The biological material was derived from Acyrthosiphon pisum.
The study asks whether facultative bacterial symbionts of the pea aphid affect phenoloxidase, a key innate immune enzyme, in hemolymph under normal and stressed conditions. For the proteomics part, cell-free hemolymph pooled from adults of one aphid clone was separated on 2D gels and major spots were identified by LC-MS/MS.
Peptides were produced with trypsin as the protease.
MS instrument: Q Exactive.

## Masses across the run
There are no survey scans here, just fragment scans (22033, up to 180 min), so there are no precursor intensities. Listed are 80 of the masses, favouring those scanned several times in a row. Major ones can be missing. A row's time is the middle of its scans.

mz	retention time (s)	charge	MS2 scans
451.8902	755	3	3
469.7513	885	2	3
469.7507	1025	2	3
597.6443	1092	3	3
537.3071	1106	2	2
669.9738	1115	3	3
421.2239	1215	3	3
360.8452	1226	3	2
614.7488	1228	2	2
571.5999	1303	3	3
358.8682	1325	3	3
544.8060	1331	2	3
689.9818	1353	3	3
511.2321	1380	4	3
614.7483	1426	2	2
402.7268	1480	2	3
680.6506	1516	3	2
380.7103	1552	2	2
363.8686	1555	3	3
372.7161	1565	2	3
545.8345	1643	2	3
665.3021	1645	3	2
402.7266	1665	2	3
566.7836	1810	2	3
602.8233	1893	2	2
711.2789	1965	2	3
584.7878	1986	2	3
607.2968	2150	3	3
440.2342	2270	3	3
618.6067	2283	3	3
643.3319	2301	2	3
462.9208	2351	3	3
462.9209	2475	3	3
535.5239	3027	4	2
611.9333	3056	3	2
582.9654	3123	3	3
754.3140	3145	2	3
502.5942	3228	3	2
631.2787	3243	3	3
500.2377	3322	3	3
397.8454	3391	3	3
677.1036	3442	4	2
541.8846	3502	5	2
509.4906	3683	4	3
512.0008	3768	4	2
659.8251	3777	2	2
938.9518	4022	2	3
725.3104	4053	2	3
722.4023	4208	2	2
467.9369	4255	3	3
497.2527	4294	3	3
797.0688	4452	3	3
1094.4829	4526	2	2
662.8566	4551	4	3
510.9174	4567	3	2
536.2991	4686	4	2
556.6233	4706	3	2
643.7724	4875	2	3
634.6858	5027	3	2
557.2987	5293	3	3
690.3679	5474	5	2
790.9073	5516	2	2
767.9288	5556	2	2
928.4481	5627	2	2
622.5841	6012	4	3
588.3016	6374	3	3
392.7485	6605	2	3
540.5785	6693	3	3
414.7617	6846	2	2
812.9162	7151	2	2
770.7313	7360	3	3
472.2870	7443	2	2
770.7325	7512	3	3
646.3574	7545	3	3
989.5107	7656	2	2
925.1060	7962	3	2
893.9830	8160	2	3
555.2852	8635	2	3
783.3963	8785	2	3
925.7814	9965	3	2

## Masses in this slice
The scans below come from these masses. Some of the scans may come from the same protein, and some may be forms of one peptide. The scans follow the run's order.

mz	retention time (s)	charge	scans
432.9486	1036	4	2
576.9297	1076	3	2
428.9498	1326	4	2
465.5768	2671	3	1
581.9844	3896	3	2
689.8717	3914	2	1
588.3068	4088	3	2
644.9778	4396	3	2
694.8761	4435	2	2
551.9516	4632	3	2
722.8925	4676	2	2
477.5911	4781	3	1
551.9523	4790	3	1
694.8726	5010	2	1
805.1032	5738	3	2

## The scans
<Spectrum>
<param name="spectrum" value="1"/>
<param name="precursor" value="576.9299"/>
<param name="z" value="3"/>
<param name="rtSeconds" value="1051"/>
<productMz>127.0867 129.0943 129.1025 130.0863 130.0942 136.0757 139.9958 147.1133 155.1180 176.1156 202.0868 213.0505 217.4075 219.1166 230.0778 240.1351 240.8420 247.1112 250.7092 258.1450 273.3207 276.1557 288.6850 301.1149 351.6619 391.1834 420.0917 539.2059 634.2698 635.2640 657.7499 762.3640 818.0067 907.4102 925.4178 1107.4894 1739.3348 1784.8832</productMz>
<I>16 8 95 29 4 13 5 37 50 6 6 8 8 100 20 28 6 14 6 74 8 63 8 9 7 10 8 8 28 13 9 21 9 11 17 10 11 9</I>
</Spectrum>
ID: M[+15.9949]VNDAEKYKNEDEK, 0.99
Protein: a variant or close relative of Heat shock 70 kDa protein cognate 4 (A0A8R2A6W2)
Fragment matches: y1-18 at 129.1025, y1-17 at 130.0863, Y immonium at 136.0757, y1 at 147.1133, a2 at 219.1166, int ND at 230.0778, b2 at 247.1112, y2-18 at 258.1450, y2 at 276.1557, int NDA at 301.1149, y3 at 391.1834, y5 at 634.2698, y6 at 762.3640, y7-18 at 907.4102

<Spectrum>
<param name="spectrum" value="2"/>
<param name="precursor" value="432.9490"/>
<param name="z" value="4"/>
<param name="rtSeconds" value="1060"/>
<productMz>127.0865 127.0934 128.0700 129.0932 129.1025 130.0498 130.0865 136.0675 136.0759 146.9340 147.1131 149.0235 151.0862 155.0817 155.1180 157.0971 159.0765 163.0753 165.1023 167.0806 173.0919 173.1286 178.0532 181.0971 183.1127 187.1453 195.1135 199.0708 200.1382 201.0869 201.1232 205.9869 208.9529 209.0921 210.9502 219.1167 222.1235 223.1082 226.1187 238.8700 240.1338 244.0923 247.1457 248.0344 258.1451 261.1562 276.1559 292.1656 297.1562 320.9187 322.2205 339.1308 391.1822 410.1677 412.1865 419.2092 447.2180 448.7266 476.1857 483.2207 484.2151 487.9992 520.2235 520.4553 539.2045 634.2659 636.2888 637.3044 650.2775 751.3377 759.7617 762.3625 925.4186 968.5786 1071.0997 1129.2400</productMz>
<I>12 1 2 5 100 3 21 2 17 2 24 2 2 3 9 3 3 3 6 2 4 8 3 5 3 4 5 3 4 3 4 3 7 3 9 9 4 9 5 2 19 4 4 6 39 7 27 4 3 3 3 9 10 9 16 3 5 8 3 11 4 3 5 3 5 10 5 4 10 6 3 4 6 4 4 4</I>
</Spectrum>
Same neutral mass as scan 1, at another charge and at about the same time. The peaks in common include that scan's y1, y2, y3, y5 and y6.
ID: M[+15.9949]VNDAEKYKNEDEK, 0.99
Protein: a variant or close relative of Heat shock 70 kDa protein cognate 4 (A0A8R2A6W2)
Fragment matches: y1-18 at 129.1025, y1-17 at 130.0865, Y immonium at 136.0759, y1 at 147.1131, b2-64 at 183.1127, a2 at 219.1167, y2-18 at 258.1451, y2 at 276.1559, b3-64 at 297.1562, y3 at 391.1822, b4 at 476.1857, b5-64 at 483.2207, b8(2+) at 484.2151, y4 at 520.2235, y5 at 634.2659, y6 at 762.3625, y7 at 925.4186

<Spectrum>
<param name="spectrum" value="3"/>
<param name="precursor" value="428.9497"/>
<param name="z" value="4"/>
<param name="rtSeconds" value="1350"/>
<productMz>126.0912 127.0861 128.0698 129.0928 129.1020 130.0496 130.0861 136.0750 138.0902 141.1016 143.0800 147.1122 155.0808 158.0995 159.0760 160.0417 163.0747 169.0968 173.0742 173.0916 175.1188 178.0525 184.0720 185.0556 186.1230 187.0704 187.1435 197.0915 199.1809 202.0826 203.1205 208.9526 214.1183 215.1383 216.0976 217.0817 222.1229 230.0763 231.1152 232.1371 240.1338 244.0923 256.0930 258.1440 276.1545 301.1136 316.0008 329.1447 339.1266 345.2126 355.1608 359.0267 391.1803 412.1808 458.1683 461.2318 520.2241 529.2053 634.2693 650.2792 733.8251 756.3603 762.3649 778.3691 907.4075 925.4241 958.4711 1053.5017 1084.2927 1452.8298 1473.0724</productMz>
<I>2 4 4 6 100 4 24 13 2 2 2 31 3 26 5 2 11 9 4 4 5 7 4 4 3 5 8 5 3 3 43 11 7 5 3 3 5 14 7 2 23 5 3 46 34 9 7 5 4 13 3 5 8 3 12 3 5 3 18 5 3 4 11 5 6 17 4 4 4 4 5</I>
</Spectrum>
Against scan 2, the neutral mass is about 16.00 Da lighter. Shared peaks include scan 2's y1, y2, y3, y4, y5, y6 and y7.
ID: MVNDAEKYKNEDEK, 0.99
Protein: a variant or close relative of Heat shock 70 kDa protein cognate 4 (A0A8R2A6W2)
Fragment matches: y1-18 at 129.1020, y1-17 at 130.0861, Y immonium at 136.0750, y1 at 147.1122, a2 at 203.1205, b2 at 231.1152, y2-18 at 258.1440, y2 at 276.1545, int NDA at 301.1136, int VND at 329.1447, y3 at 391.1803, y4 at 520.2241, y5 at 634.2693, y6 at 762.3649, y7-18 at 907.4075, y7 at 925.4241

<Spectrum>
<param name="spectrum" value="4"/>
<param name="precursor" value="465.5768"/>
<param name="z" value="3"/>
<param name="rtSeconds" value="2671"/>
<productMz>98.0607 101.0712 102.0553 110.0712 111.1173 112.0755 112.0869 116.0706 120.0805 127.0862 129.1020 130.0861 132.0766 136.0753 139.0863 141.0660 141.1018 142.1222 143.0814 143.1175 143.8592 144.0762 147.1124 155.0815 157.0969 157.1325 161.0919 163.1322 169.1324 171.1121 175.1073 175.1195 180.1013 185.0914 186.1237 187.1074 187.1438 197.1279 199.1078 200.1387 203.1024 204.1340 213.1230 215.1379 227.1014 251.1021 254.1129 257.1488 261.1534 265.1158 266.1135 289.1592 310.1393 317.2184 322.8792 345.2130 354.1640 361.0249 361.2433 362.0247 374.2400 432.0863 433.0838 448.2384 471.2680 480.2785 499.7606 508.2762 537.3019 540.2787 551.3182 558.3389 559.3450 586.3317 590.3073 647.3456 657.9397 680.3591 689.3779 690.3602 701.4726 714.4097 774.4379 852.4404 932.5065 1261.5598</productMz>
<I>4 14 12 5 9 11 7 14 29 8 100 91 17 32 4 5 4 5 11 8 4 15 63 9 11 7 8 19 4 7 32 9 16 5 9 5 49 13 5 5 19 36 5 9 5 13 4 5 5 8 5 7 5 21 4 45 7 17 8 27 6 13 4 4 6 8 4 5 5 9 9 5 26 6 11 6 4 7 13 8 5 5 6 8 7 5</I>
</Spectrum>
ID: TTIM[+15.9949]DKVNDTIK, 0.99
Protein: a variant or close relative of Heat shock 70 kDa protein cognate 4 (A0A8R2A6W2)
Fragment matches: y1-18 at 129.1020, y1-17 at 130.0861, y1 at 147.1124, a2 at 175.1073, b2-18 at 185.0914, b2 at 203.1024, y3 at 361.2433, y9-64(2+) at 508.2762, y9(2+) at 540.2787, y5 at 590.3073, y11(2+) at 647.3456, y6 at 689.3779, y8 at 932.5065

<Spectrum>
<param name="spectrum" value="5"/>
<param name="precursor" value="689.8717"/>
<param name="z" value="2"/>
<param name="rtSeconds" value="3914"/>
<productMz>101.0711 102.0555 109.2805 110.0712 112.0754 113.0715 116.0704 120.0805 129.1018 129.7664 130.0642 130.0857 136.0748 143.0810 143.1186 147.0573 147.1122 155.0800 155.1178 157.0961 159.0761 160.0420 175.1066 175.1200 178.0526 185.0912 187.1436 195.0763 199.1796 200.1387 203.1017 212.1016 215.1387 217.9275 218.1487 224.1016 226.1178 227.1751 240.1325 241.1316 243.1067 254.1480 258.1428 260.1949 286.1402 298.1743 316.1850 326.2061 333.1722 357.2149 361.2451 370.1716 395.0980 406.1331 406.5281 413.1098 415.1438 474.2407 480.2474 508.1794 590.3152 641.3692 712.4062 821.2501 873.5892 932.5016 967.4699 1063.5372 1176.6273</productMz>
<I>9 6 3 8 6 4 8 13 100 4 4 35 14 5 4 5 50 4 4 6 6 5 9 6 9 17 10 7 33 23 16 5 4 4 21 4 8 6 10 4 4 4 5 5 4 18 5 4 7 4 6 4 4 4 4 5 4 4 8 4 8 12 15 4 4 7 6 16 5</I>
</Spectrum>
Relative to scan 4, this peptide measures about 15.98 Da lighter. Shared peaks include scan 4's b2, y1, y3, y5 and y8.
ID: TTIMDKVNDTIK, 0.90
Protein: a variant or close relative of Heat shock 70 kDa protein cognate 4 (A0A8R2A6W2)
Fragment matches: y1-18 at 129.1018, y1-17 at 130.0857, y1 at 147.1122, a2 at 175.1066, b2-18 at 185.0912, b2 at 203.1017, y2 at 260.1949, b3-18 at 298.1743, b3 at 316.1850, y3 at 361.2451, y5 at 590.3152, y8 at 932.5016, y9 at 1063.5372, y10 at 1176.6273

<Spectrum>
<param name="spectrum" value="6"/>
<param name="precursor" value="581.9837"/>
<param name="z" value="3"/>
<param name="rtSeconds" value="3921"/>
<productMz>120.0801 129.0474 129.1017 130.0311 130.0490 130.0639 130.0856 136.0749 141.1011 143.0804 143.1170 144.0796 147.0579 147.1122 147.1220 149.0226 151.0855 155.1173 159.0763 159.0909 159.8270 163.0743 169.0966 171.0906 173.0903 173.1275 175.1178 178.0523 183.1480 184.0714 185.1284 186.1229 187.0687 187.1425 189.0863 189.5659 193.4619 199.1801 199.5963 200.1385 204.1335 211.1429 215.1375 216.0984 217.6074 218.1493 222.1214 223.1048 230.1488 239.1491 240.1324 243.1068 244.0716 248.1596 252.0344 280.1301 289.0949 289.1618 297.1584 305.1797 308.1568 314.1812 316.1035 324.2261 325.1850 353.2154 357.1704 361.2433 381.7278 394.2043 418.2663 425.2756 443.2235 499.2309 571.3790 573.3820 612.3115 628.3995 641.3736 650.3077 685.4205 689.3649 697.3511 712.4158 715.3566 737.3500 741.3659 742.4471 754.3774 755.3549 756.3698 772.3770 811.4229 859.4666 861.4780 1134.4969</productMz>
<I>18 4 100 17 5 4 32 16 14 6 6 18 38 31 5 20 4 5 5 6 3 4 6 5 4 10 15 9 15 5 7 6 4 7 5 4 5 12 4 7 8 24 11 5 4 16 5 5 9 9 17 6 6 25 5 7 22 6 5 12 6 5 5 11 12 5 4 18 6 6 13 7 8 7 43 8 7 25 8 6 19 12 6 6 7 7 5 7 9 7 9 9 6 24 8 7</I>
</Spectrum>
ID: [+57.0215]-QKELESIC[+71.0371]NPIITK, 0.70; alternatively another sequence or form, 0.30
Protein: a variant or close relative of Heat shock 70 kDa protein cognate 4 (A0A8R2A6W2), if the peptide is right
Fragment matches: y1-18 at 129.1017, y1-17 at 130.0856, y1 at 147.1122, y2-18 at 230.1488, y2 at 248.1596, b2-17 at 297.1584, b2 at 314.1812, int PII at 324.2261, int NPI at 325.1850, y3 at 361.2433, int PIIT at 425.2756, b3 at 443.2235, int IC[+71.0371]NP at 499.2309, y5 at 571.3790, y6 at 685.4205, b6-18 at 754.3774, b6-17 at 755.3549, b6 at 772.3770, y7 at 859.4666

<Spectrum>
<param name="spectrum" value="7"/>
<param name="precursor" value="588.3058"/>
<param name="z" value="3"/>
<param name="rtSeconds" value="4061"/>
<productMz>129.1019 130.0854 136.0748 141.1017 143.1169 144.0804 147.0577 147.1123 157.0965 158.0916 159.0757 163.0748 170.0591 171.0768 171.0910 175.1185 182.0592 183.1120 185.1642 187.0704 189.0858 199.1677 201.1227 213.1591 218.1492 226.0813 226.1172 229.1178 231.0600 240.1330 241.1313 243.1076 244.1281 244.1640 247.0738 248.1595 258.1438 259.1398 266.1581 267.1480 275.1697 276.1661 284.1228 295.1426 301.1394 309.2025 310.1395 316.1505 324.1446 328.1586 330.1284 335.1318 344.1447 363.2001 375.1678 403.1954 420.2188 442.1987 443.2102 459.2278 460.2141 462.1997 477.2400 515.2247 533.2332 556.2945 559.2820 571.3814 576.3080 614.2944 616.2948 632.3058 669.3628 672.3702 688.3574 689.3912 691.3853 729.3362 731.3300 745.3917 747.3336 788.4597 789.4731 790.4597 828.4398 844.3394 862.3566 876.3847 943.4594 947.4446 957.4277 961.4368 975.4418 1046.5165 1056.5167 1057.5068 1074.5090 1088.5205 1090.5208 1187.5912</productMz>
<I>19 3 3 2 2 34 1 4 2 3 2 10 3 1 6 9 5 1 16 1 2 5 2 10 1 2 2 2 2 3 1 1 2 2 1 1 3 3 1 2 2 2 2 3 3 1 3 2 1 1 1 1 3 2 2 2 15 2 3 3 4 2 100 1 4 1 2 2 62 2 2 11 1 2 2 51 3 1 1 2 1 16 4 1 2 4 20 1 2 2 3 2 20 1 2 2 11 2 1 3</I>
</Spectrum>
ID: MDKSAVN[+0.9840]DIVLVGGSTR, 0.99
Protein: a variant or close relative of Heat shock 70 kDa protein cognate 4 (A0A8R2A6W2)
Fragment matches: int VG-28 at 129.1019, int VG at 157.0965, y1-17 at 158.0916, int SA at 159.0757, int ST-18 at 171.0768, y1 at 175.1185, int IV-28 at 185.1642, int ST at 189.0858, int DI-28 at 201.1227, int IV at 213.1591, int DI at 229.1178, int N[+0.9840]D at 231.0600, int SAV-18 at 240.1330, int DK at 244.1281, b2 at 247.0738, int SAV at 258.1438, y2-17 at 259.1398, y2 at 276.1661, int VN[+0.9840]D at 330.1284, int N[+0.9840]DI at 344.1447, y3 at 363.2001, b3 at 375.1678, y4-17 at 403.1954, y4 at 420.2188, int VN[+0.9840]DI at 443.2102, y5-18 at 459.2278, y5-17 at 460.2141, b4 at 462.1997, y5 at 477.2400, b5-18 at 515.2247, b5 at 533.2332, y6-17 at 559.2820, y6 at 576.3080, b6-18 at 614.2944, b6 at 632.3058, y7-17 at 672.3702, y7 at 689.3912, b7 at 747.3336, y8 at 788.4597, b8-18 at 844.3394, b8 at 862.3566, a9 at 947.4446, b9-18 at 957.4277, b9 at 975.4418, a10 at 1046.5165, b10 at 1074.5090, b11 at 1187.5912

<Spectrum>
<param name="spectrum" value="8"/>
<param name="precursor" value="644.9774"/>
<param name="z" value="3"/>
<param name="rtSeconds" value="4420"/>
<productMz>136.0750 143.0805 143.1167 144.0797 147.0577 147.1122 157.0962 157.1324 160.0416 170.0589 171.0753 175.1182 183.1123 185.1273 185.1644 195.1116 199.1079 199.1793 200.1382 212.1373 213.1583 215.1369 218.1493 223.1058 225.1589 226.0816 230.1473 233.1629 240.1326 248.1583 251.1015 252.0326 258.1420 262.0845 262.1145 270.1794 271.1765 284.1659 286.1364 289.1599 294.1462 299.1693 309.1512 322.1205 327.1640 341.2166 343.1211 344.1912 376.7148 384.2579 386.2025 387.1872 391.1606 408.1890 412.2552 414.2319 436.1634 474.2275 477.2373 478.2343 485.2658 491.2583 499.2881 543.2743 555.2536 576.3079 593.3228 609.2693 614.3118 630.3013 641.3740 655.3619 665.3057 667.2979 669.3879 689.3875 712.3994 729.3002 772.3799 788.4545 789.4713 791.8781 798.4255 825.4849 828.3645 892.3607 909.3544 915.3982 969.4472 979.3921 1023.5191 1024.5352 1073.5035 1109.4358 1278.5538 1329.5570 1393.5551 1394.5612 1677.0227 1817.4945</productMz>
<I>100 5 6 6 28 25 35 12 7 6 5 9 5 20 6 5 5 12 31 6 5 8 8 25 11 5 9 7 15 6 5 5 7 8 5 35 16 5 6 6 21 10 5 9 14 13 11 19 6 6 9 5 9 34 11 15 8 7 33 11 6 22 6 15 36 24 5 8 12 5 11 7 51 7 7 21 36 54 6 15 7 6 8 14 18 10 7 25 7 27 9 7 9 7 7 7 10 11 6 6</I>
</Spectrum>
ID: GVIAAKN[+0.9840]GLESYC[+71.0371]FNM[+15.9949]K, 0.95
Protein: a variant or close relative of Heat shock 70 kDa protein cognate 4 (A0A8R2A6W2)
Fragment matches: Y immonium at 136.0750, y1 at 147.1122, b2 at 157.0962, y2-64 at 230.1473, b3 at 270.1794, int AAK at 271.1765, int N[+0.9840]GL at 286.1364, y2 at 294.1462, b4 at 341.2166, y3-64 at 344.1912, a5 at 384.2579, int AAKN[+0.9840] at 386.2025, int GLES at 387.1872, y3-17 at 391.1606, y3 at 408.1890, b5 at 412.2552, int KN[+0.9840]GL at 414.2319, int C[+71.0371]FN at 436.1634, y4-64 at 491.2583, y4 at 555.2536, b7 at 655.3619, y5-64 at 665.3057, b8 at 712.3994, y5 at 729.3002, b9 at 825.4849, y6-64 at 828.3645, y6 at 892.3607, y7-64 at 915.3982, y7 at 979.3921, b11-17 at 1024.5352, y10 at 1278.5538, y11 at 1393.5551, y11 iso1 at 1394.5612

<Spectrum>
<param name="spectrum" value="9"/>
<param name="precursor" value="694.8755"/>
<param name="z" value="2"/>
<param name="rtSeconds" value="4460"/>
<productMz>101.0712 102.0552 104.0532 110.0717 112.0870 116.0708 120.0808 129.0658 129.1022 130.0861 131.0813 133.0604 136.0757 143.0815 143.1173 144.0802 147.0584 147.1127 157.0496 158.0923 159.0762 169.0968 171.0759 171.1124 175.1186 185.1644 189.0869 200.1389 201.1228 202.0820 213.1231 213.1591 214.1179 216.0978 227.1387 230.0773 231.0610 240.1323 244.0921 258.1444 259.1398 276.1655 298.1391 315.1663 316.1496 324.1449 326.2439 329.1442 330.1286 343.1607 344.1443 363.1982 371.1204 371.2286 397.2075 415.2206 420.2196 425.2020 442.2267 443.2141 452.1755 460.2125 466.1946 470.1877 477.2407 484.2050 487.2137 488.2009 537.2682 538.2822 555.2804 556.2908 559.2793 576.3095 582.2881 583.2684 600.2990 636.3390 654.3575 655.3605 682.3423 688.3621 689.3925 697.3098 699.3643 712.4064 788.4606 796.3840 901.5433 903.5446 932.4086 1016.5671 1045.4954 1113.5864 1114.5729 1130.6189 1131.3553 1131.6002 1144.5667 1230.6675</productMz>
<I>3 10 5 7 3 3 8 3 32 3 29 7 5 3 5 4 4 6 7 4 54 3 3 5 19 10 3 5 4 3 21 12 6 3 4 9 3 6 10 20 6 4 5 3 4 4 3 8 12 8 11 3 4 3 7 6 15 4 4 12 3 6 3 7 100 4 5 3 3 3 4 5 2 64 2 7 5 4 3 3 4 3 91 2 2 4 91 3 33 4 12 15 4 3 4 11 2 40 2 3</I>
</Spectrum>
ID: SAVNDIVLVGGSTR at M+1, 0.50; alternatively SAVN[+0.9840]DIVLVGGSTR, 0.40
Protein: a variant or close relative of Heat shock 70 kDa protein cognate 4 (A0A8R2A6W2)
Fragment matches for the leading candidate: R-17 immonium at 112.0870, a2 at 131.0813, int AV-28 at 143.1173, y1-17 at 158.0923, b2 at 159.0762, int ST-18 at 171.0759, int AV at 171.1124, y1 at 175.1186, int IV-28 at 185.1644, int ST at 189.0869, int GGS at 202.0820, int IV at 213.1591, int VN at 214.1179, int ND at 230.0773, b3-18 at 240.1323, b3 at 258.1444, y2-17 at 259.1398, y2 at 276.1655, int IVL at 326.2439, int VND at 329.1442, int NDI at 343.1607, y3 at 363.1982, y4 at 420.2196, int VNDI at 442.2267, y5-17 at 460.2125, b5-17 at 470.1877, y5 at 477.2407, b5 at 487.2137, y6-17 at 559.2793, y6 at 576.3095, b6-18 at 582.2881, b6-17 at 583.2684, b6 at 600.2990, b7-17 at 682.3423, y7 at 689.3925, b7 at 699.3643, y8 at 788.4606, y9 at 901.5433, y10 at 1016.5671, y11-17 at 1113.5864, y11 at 1130.6189

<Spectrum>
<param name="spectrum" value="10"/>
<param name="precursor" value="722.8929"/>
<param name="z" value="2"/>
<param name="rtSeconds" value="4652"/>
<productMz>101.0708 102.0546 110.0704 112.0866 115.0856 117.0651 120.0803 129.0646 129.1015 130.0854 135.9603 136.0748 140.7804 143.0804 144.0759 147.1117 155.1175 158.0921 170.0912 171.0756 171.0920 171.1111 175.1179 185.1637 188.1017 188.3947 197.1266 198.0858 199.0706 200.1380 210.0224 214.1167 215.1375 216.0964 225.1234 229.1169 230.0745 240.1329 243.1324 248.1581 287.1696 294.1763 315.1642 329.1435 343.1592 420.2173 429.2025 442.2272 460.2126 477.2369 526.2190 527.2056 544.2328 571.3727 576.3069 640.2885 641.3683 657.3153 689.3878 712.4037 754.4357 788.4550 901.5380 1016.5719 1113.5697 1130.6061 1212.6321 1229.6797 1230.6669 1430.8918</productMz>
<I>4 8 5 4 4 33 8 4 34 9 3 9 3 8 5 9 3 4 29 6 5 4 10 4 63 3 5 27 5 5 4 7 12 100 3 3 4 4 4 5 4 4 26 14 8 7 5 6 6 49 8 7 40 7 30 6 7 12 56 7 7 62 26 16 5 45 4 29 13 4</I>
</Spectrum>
Against scan 7, this peptide measures about 318.12 Da lighter. The peaks in common include scan 7's y1, y4, y5, y6, y7 and y8. Moved by the same mass: that scan's b7 to 429.2025 (b4 here), b8 to 544.2328 (b5 here), b9 to 657.3153 (b6 here).
ID: [+57.0215]-SAVNDIVLVGGSTR, 0.65; alternatively another sequence or form, 0.35
Protein: a variant or close relative of Heat shock 70 kDa protein cognate 4 (A0A8R2A6W2), if the peptide is right
Fragment matches: R-17 immonium at 112.0866, a1 at 117.0651, y1-17 at 158.0921, int AV at 171.1111, y1 at 175.1179, a2 at 188.1017, b2-18 at 198.0858, int VN at 214.1167, b2 at 216.0964, int DI at 229.1169, int ND at 230.0745, a3 at 287.1696, b3 at 315.1642, int VND at 329.1435, int NDI at 343.1592, y4 at 420.2173, b4 at 429.2025, int VNDI at 442.2272, y5-17 at 460.2126, y5 at 477.2369, b5-18 at 526.2190, b5-17 at 527.2056, b5 at 544.2328, y6 at 576.3069, b6-17 at 640.2885, b6 at 657.3153, y7 at 689.3878, y8 at 788.4550, y9 at 901.5380, y10 at 1016.5719, y11-17 at 1113.5697, y11 at 1130.6061, y12 at 1229.6797

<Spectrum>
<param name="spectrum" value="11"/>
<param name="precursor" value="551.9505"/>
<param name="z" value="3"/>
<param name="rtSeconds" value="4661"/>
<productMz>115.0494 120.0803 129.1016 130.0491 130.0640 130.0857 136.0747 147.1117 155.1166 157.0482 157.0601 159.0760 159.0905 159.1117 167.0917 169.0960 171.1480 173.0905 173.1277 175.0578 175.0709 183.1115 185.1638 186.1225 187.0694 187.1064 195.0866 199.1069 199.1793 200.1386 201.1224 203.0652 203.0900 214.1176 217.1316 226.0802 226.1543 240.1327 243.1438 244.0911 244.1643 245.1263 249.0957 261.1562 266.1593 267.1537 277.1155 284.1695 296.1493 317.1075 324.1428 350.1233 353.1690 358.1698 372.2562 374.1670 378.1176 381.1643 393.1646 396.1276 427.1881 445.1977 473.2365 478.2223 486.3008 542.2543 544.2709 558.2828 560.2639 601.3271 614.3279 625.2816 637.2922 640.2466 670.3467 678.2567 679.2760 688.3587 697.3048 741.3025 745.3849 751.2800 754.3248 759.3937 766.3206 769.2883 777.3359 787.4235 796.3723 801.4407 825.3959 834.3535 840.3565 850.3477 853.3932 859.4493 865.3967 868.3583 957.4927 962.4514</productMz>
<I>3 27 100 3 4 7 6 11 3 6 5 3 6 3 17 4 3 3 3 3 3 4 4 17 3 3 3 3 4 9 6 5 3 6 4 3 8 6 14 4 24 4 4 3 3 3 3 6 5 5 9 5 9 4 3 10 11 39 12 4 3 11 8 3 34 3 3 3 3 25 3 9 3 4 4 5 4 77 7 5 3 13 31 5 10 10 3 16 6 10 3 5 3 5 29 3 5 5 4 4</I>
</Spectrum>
ID: [+57.0215]-HWPFEVISDGGKPK, 0.75; alternatively H[+57.0215]WPFEVISDGGKPK, 0.10
Protein: a variant or close relative of Heat shock 70 kDa protein cognate 4 (A0A8R2A6W2)
Fragment matches for the leading candidate: int GG at 115.0494, F immonium at 120.0803, y1-18 at 129.1016, y1-17 at 130.0857, y1 at 147.1117, W immonium at 159.0905, a1 at 167.0917, int IS-28 at 173.1277, int SD-28 at 175.0709, int IS-18 at 183.1115, int GK at 186.1225, b1 at 195.0866, int IS at 201.1224, int SD at 203.0652, int PF-28 at 217.1316, y2-18 at 226.1543, int GGK at 243.1438, y2 at 244.1643, int PF at 245.1263, int FE at 277.1155, int SDGG at 317.1075, a2 at 353.1690, int DGGK at 358.1698, y3 at 372.2562, int PFE at 374.1670, b2 at 381.1643, int PFEV at 473.2365, y5 at 486.3008, y6 at 601.3271, b4 at 625.2816, y7-18 at 670.3467, y7 at 688.3587, b5 at 754.3248, y8 at 801.4407, a6 at 825.3959, b6 at 853.3932

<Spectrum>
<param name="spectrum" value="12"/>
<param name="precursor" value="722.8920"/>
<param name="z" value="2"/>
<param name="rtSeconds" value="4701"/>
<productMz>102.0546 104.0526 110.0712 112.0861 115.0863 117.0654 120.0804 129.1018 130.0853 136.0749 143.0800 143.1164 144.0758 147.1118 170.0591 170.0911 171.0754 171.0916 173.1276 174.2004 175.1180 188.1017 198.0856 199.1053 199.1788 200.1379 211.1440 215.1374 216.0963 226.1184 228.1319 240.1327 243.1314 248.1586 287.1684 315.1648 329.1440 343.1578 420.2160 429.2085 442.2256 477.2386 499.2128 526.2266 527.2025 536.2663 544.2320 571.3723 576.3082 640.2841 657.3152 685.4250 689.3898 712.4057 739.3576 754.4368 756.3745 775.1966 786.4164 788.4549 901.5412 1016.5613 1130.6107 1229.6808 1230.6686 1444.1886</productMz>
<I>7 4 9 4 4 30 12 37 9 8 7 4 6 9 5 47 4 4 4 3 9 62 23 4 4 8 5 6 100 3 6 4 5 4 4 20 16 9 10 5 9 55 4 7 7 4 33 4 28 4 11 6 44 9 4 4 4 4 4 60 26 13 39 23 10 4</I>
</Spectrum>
Relative to scan 7, this peptide measures about 318.13 Da lighter. The peaks in common include that scan's y1, y4, y5, y6, y7 and y8. Shifted by that mass: scan 7's b7 to 429.2085 (b4 here), b8 to 544.2320 (b5 here), b9 to 657.3152 (b6 here).
ID: [+57.0215]-SAVNDIVLVGGSTR, 0.50; alternatively another sequence or form, 0.50
Protein: a variant or close relative of Heat shock 70 kDa protein cognate 4 (A0A8R2A6W2), if the peptide is right
Fragment matches: R-17 immonium at 112.0861, a1 at 117.0654, y1 at 175.1180, a2 at 188.1017, b2-18 at 198.0856, b2 at 216.0963, a3 at 287.1684, b3 at 315.1648, int VND at 329.1440, int NDI at 343.1578, y4 at 420.2160, b4 at 429.2085, int VNDI at 442.2256, y5 at 477.2386, b5-18 at 526.2266, b5-17 at 527.2025, b5 at 544.2320, y6 at 576.3082, b6-17 at 640.2841, b6 at 657.3152, y7 at 689.3898, b7-17 at 739.3576, y8 at 788.4549, y9 at 901.5412, y10 at 1016.5613, y11 at 1130.6107, y12 at 1229.6808

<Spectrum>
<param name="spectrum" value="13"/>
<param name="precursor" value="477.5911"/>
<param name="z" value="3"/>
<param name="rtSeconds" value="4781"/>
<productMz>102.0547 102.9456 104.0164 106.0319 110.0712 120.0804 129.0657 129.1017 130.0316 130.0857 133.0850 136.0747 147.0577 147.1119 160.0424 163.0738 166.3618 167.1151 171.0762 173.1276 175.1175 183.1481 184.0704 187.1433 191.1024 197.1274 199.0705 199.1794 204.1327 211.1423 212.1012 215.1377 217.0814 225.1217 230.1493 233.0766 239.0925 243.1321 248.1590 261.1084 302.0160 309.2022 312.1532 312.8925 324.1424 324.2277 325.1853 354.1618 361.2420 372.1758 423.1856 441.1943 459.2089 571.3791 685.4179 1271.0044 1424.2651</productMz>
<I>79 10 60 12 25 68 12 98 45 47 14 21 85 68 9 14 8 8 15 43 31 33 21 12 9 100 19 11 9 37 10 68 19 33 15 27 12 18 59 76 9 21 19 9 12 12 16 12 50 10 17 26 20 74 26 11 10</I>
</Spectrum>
ID: ELESIC[+71.0371]NPIITK, 0.99
Protein: a variant or close relative of Heat shock 70 kDa protein cognate 4 (A0A8R2A6W2)
Fragment matches: a1 at 102.0547, y1-18 at 129.1017, y1-17 at 130.0857, y1 at 147.1119, a2 at 215.1377, b2-18 at 225.1217, y2-18 at 230.1493, b2 at 243.1321, y2 at 248.1590, int PII at 324.2277, int NPI at 325.1853, b3-18 at 354.1618, y3 at 361.2420, b3 at 372.1758, b4-18 at 441.1943, b4 at 459.2089, y5 at 571.3791, y6 at 685.4179

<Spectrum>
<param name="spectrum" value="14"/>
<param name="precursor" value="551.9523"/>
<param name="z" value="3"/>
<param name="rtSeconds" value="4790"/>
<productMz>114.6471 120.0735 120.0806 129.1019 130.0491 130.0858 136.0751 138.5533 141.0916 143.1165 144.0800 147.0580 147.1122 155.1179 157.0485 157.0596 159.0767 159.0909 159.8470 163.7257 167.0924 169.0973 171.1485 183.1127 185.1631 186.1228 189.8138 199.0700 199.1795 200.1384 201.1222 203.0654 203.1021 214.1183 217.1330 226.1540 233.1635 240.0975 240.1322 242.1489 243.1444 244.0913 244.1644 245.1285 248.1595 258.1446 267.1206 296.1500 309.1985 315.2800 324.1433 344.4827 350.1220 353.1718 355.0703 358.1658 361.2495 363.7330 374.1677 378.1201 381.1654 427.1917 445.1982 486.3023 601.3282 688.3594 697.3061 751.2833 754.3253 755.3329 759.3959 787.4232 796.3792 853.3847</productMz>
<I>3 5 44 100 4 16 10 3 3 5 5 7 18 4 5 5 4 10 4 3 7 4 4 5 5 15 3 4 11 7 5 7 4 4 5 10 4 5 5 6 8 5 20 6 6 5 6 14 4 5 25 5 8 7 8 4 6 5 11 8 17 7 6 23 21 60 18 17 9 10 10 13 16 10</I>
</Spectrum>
ID: [+57.0215]-HWPFEVISDGGKPK, 0.25; alternatively another sequence or form, 0.75
Protein: a variant or close relative of Heat shock 70 kDa protein cognate 4 (A0A8R2A6W2), if the peptide is right
Fragment matches: F immonium at 120.0806, y1-18 at 129.1019, y1-17 at 130.0858, y1 at 147.1122, W immonium at 159.0909, a1 at 167.0924, y2-18 at 226.1540, int GGK at 243.1444, y2 at 244.1644, a2 at 353.1718, int PFE at 374.1677, b2 at 381.1654, y5 at 486.3023, y6 at 601.3282, y7 at 688.3594, b5 at 754.3253

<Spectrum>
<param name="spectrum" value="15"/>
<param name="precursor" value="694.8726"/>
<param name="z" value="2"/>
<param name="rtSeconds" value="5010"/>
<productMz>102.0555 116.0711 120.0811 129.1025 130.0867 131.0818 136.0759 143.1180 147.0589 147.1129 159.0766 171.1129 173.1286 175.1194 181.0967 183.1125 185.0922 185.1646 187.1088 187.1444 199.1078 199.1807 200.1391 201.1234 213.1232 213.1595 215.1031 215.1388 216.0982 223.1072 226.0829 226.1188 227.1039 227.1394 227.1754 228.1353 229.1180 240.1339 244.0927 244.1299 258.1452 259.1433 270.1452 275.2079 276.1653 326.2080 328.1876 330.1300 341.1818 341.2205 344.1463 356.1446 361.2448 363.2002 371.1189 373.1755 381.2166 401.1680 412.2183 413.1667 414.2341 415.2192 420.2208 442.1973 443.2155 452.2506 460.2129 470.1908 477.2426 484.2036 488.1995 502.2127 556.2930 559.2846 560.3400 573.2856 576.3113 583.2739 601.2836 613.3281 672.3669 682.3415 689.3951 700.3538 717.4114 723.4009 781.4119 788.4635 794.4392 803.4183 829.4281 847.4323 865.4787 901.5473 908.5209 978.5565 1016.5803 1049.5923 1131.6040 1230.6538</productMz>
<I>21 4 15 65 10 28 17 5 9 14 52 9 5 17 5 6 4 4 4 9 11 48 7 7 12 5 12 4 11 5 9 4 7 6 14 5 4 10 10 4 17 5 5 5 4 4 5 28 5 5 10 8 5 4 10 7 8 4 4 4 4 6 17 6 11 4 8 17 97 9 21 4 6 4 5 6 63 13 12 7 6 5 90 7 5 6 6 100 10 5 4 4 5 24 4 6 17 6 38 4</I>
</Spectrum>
Relative to scan 7, the neutral mass is about 374.16 Da lighter. Recurring here: scan 7's y1, y2, y3, y4, y5, y6, y7 and y8. Shifted by that mass: scan 7's b6 to 258.1452 (b3 here), b7 to 373.1755 (b4 here), b8 to 488.1995 (b5 here), b9 to 601.2836 (b6 here), b10 to 700.3538 (b7 here).
ID: SAVN[+0.9840]DIVLVGGSTR, 0.99
Protein: a variant or close relative of Heat shock 70 kDa protein cognate 4 (A0A8R2A6W2)
Fragment matches: a2 at 131.0818, int AV-28 at 143.1180, b2 at 159.0766, int AV at 171.1129, y1 at 175.1194, int IV-28 at 185.1646, int VN[+0.9840]-28 at 187.1088, int DI-28 at 201.1234, int IV at 213.1595, int VN[+0.9840] at 215.1031, int DI at 229.1180, b3-18 at 240.1339, b3 at 258.1452, y2-17 at 259.1433, y2 at 276.1653, int DIV at 328.1876, int VN[+0.9840]D at 330.1300, int N[+0.9840]DI at 344.1463, b4-17 at 356.1446, y3 at 363.2002, b4 at 373.1755, int AVN[+0.9840]D at 401.1680, y4 at 420.2208, int VN[+0.9840]DI at 443.2155, y5-17 at 460.2129, b5-18 at 470.1908, y5 at 477.2426, b5 at 488.1995, y6-17 at 559.2846, a6 at 573.2856, y6 at 576.3113, b6-18 at 583.2739, b6 at 601.2836, y7-17 at 672.3669, b7-18 at 682.3415, y7 at 689.3951, b7 at 700.3538, y8 at 788.4635, y9 at 901.5473, y10 at 1016.5803, y11 at 1131.6040

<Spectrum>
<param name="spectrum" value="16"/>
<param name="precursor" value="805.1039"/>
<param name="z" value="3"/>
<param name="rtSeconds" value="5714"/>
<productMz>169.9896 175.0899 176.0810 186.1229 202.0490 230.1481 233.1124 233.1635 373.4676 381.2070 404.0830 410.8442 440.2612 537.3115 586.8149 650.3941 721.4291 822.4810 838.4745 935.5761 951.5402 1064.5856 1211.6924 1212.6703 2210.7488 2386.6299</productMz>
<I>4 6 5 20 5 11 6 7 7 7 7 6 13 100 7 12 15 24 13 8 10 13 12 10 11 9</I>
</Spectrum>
ID: AM[+15.9949]TKDNNLLGKFELTAIPPAPR, 0.90
Protein: a variant or close relative of Heat shock 70 kDa protein cognate 4 (A0A8R2A6W2)
Fragment matches: int GK at 186.1229, int TK at 230.1481, y4 at 440.2612, y5 at 537.3115, y6 at 650.3941, y7 at 721.4291, y8 at 822.4810, y9 at 935.5761, y11 at 1211.6924

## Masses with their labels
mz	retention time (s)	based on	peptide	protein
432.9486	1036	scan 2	M[+15.9949]VNDAEKYKNEDEK	a variant or close relative of Heat shock 70 kDa protein cognate 4 (A0A8R2A6W2)
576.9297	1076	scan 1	M[+15.9949]VNDAEKYKNEDEK	a variant or close relative of Heat shock 70 kDa protein cognate 4 (A0A8R2A6W2)
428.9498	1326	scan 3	MVNDAEKYKNEDEK	a variant or close relative of Heat shock 70 kDa protein cognate 4 (A0A8R2A6W2)
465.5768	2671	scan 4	TTIM[+15.9949]DKVNDTIK	a variant or close relative of Heat shock 70 kDa protein cognate 4 (A0A8R2A6W2)
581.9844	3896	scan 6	[+57.0215]-QKELESIC[+71.0371]NPIITK (uncertain)	a variant or close relative of Heat shock 70 kDa protein cognate 4 (A0A8R2A6W2), if the peptide is right
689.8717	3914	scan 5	TTIMDKVNDTIK	a variant or close relative of Heat shock 70 kDa protein cognate 4 (A0A8R2A6W2)
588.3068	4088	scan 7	MDKSAVN[+0.9840]DIVLVGGSTR	a variant or close relative of Heat shock 70 kDa protein cognate 4 (A0A8R2A6W2)
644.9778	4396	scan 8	GVIAAKN[+0.9840]GLESYC[+71.0371]FNM[+15.9949]K	a variant or close relative of Heat shock 70 kDa protein cognate 4 (A0A8R2A6W2)
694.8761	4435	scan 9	SAVNDIVLVGGSTR at M+1 (uncertain)	a variant or close relative of Heat shock 70 kDa protein cognate 4 (A0A8R2A6W2)
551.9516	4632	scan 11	[+57.0215]-HWPFEVISDGGKPK (site uncertain)	a variant or close relative of Heat shock 70 kDa protein cognate 4 (A0A8R2A6W2)
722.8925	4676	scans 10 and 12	[+57.0215]-SAVNDIVLVGGSTR (uncertain)	a variant or close relative of Heat shock 70 kDa protein cognate 4 (A0A8R2A6W2), if the peptide is right
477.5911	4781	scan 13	ELESIC[+71.0371]NPIITK	a variant or close relative of Heat shock 70 kDa protein cognate 4 (A0A8R2A6W2)
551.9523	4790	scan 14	[+57.0215]-HWPFEVISDGGKPK (only a guess)	a variant or close relative of Heat shock 70 kDa protein cognate 4 (A0A8R2A6W2), if the peptide is right
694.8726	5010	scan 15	SAVN[+0.9840]DIVLVGGSTR	a variant or close relative of Heat shock 70 kDa protein cognate 4 (A0A8R2A6W2)
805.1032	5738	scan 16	AM[+15.9949]TKDNNLLGKFELTAIPPAPR	a variant or close relative of Heat shock 70 kDa protein cognate 4 (A0A8R2A6W2)

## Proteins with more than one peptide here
- Scans 1, 2, 3, 4, 5, 7, 8, 9, 11, 13, 15 and 16: 8 peptides of Heat shock 70 kDa protein cognate 4 (A0A8R2A6W2) or of its close relatives. Scans 6, 10, 12 and 14 may belong here too.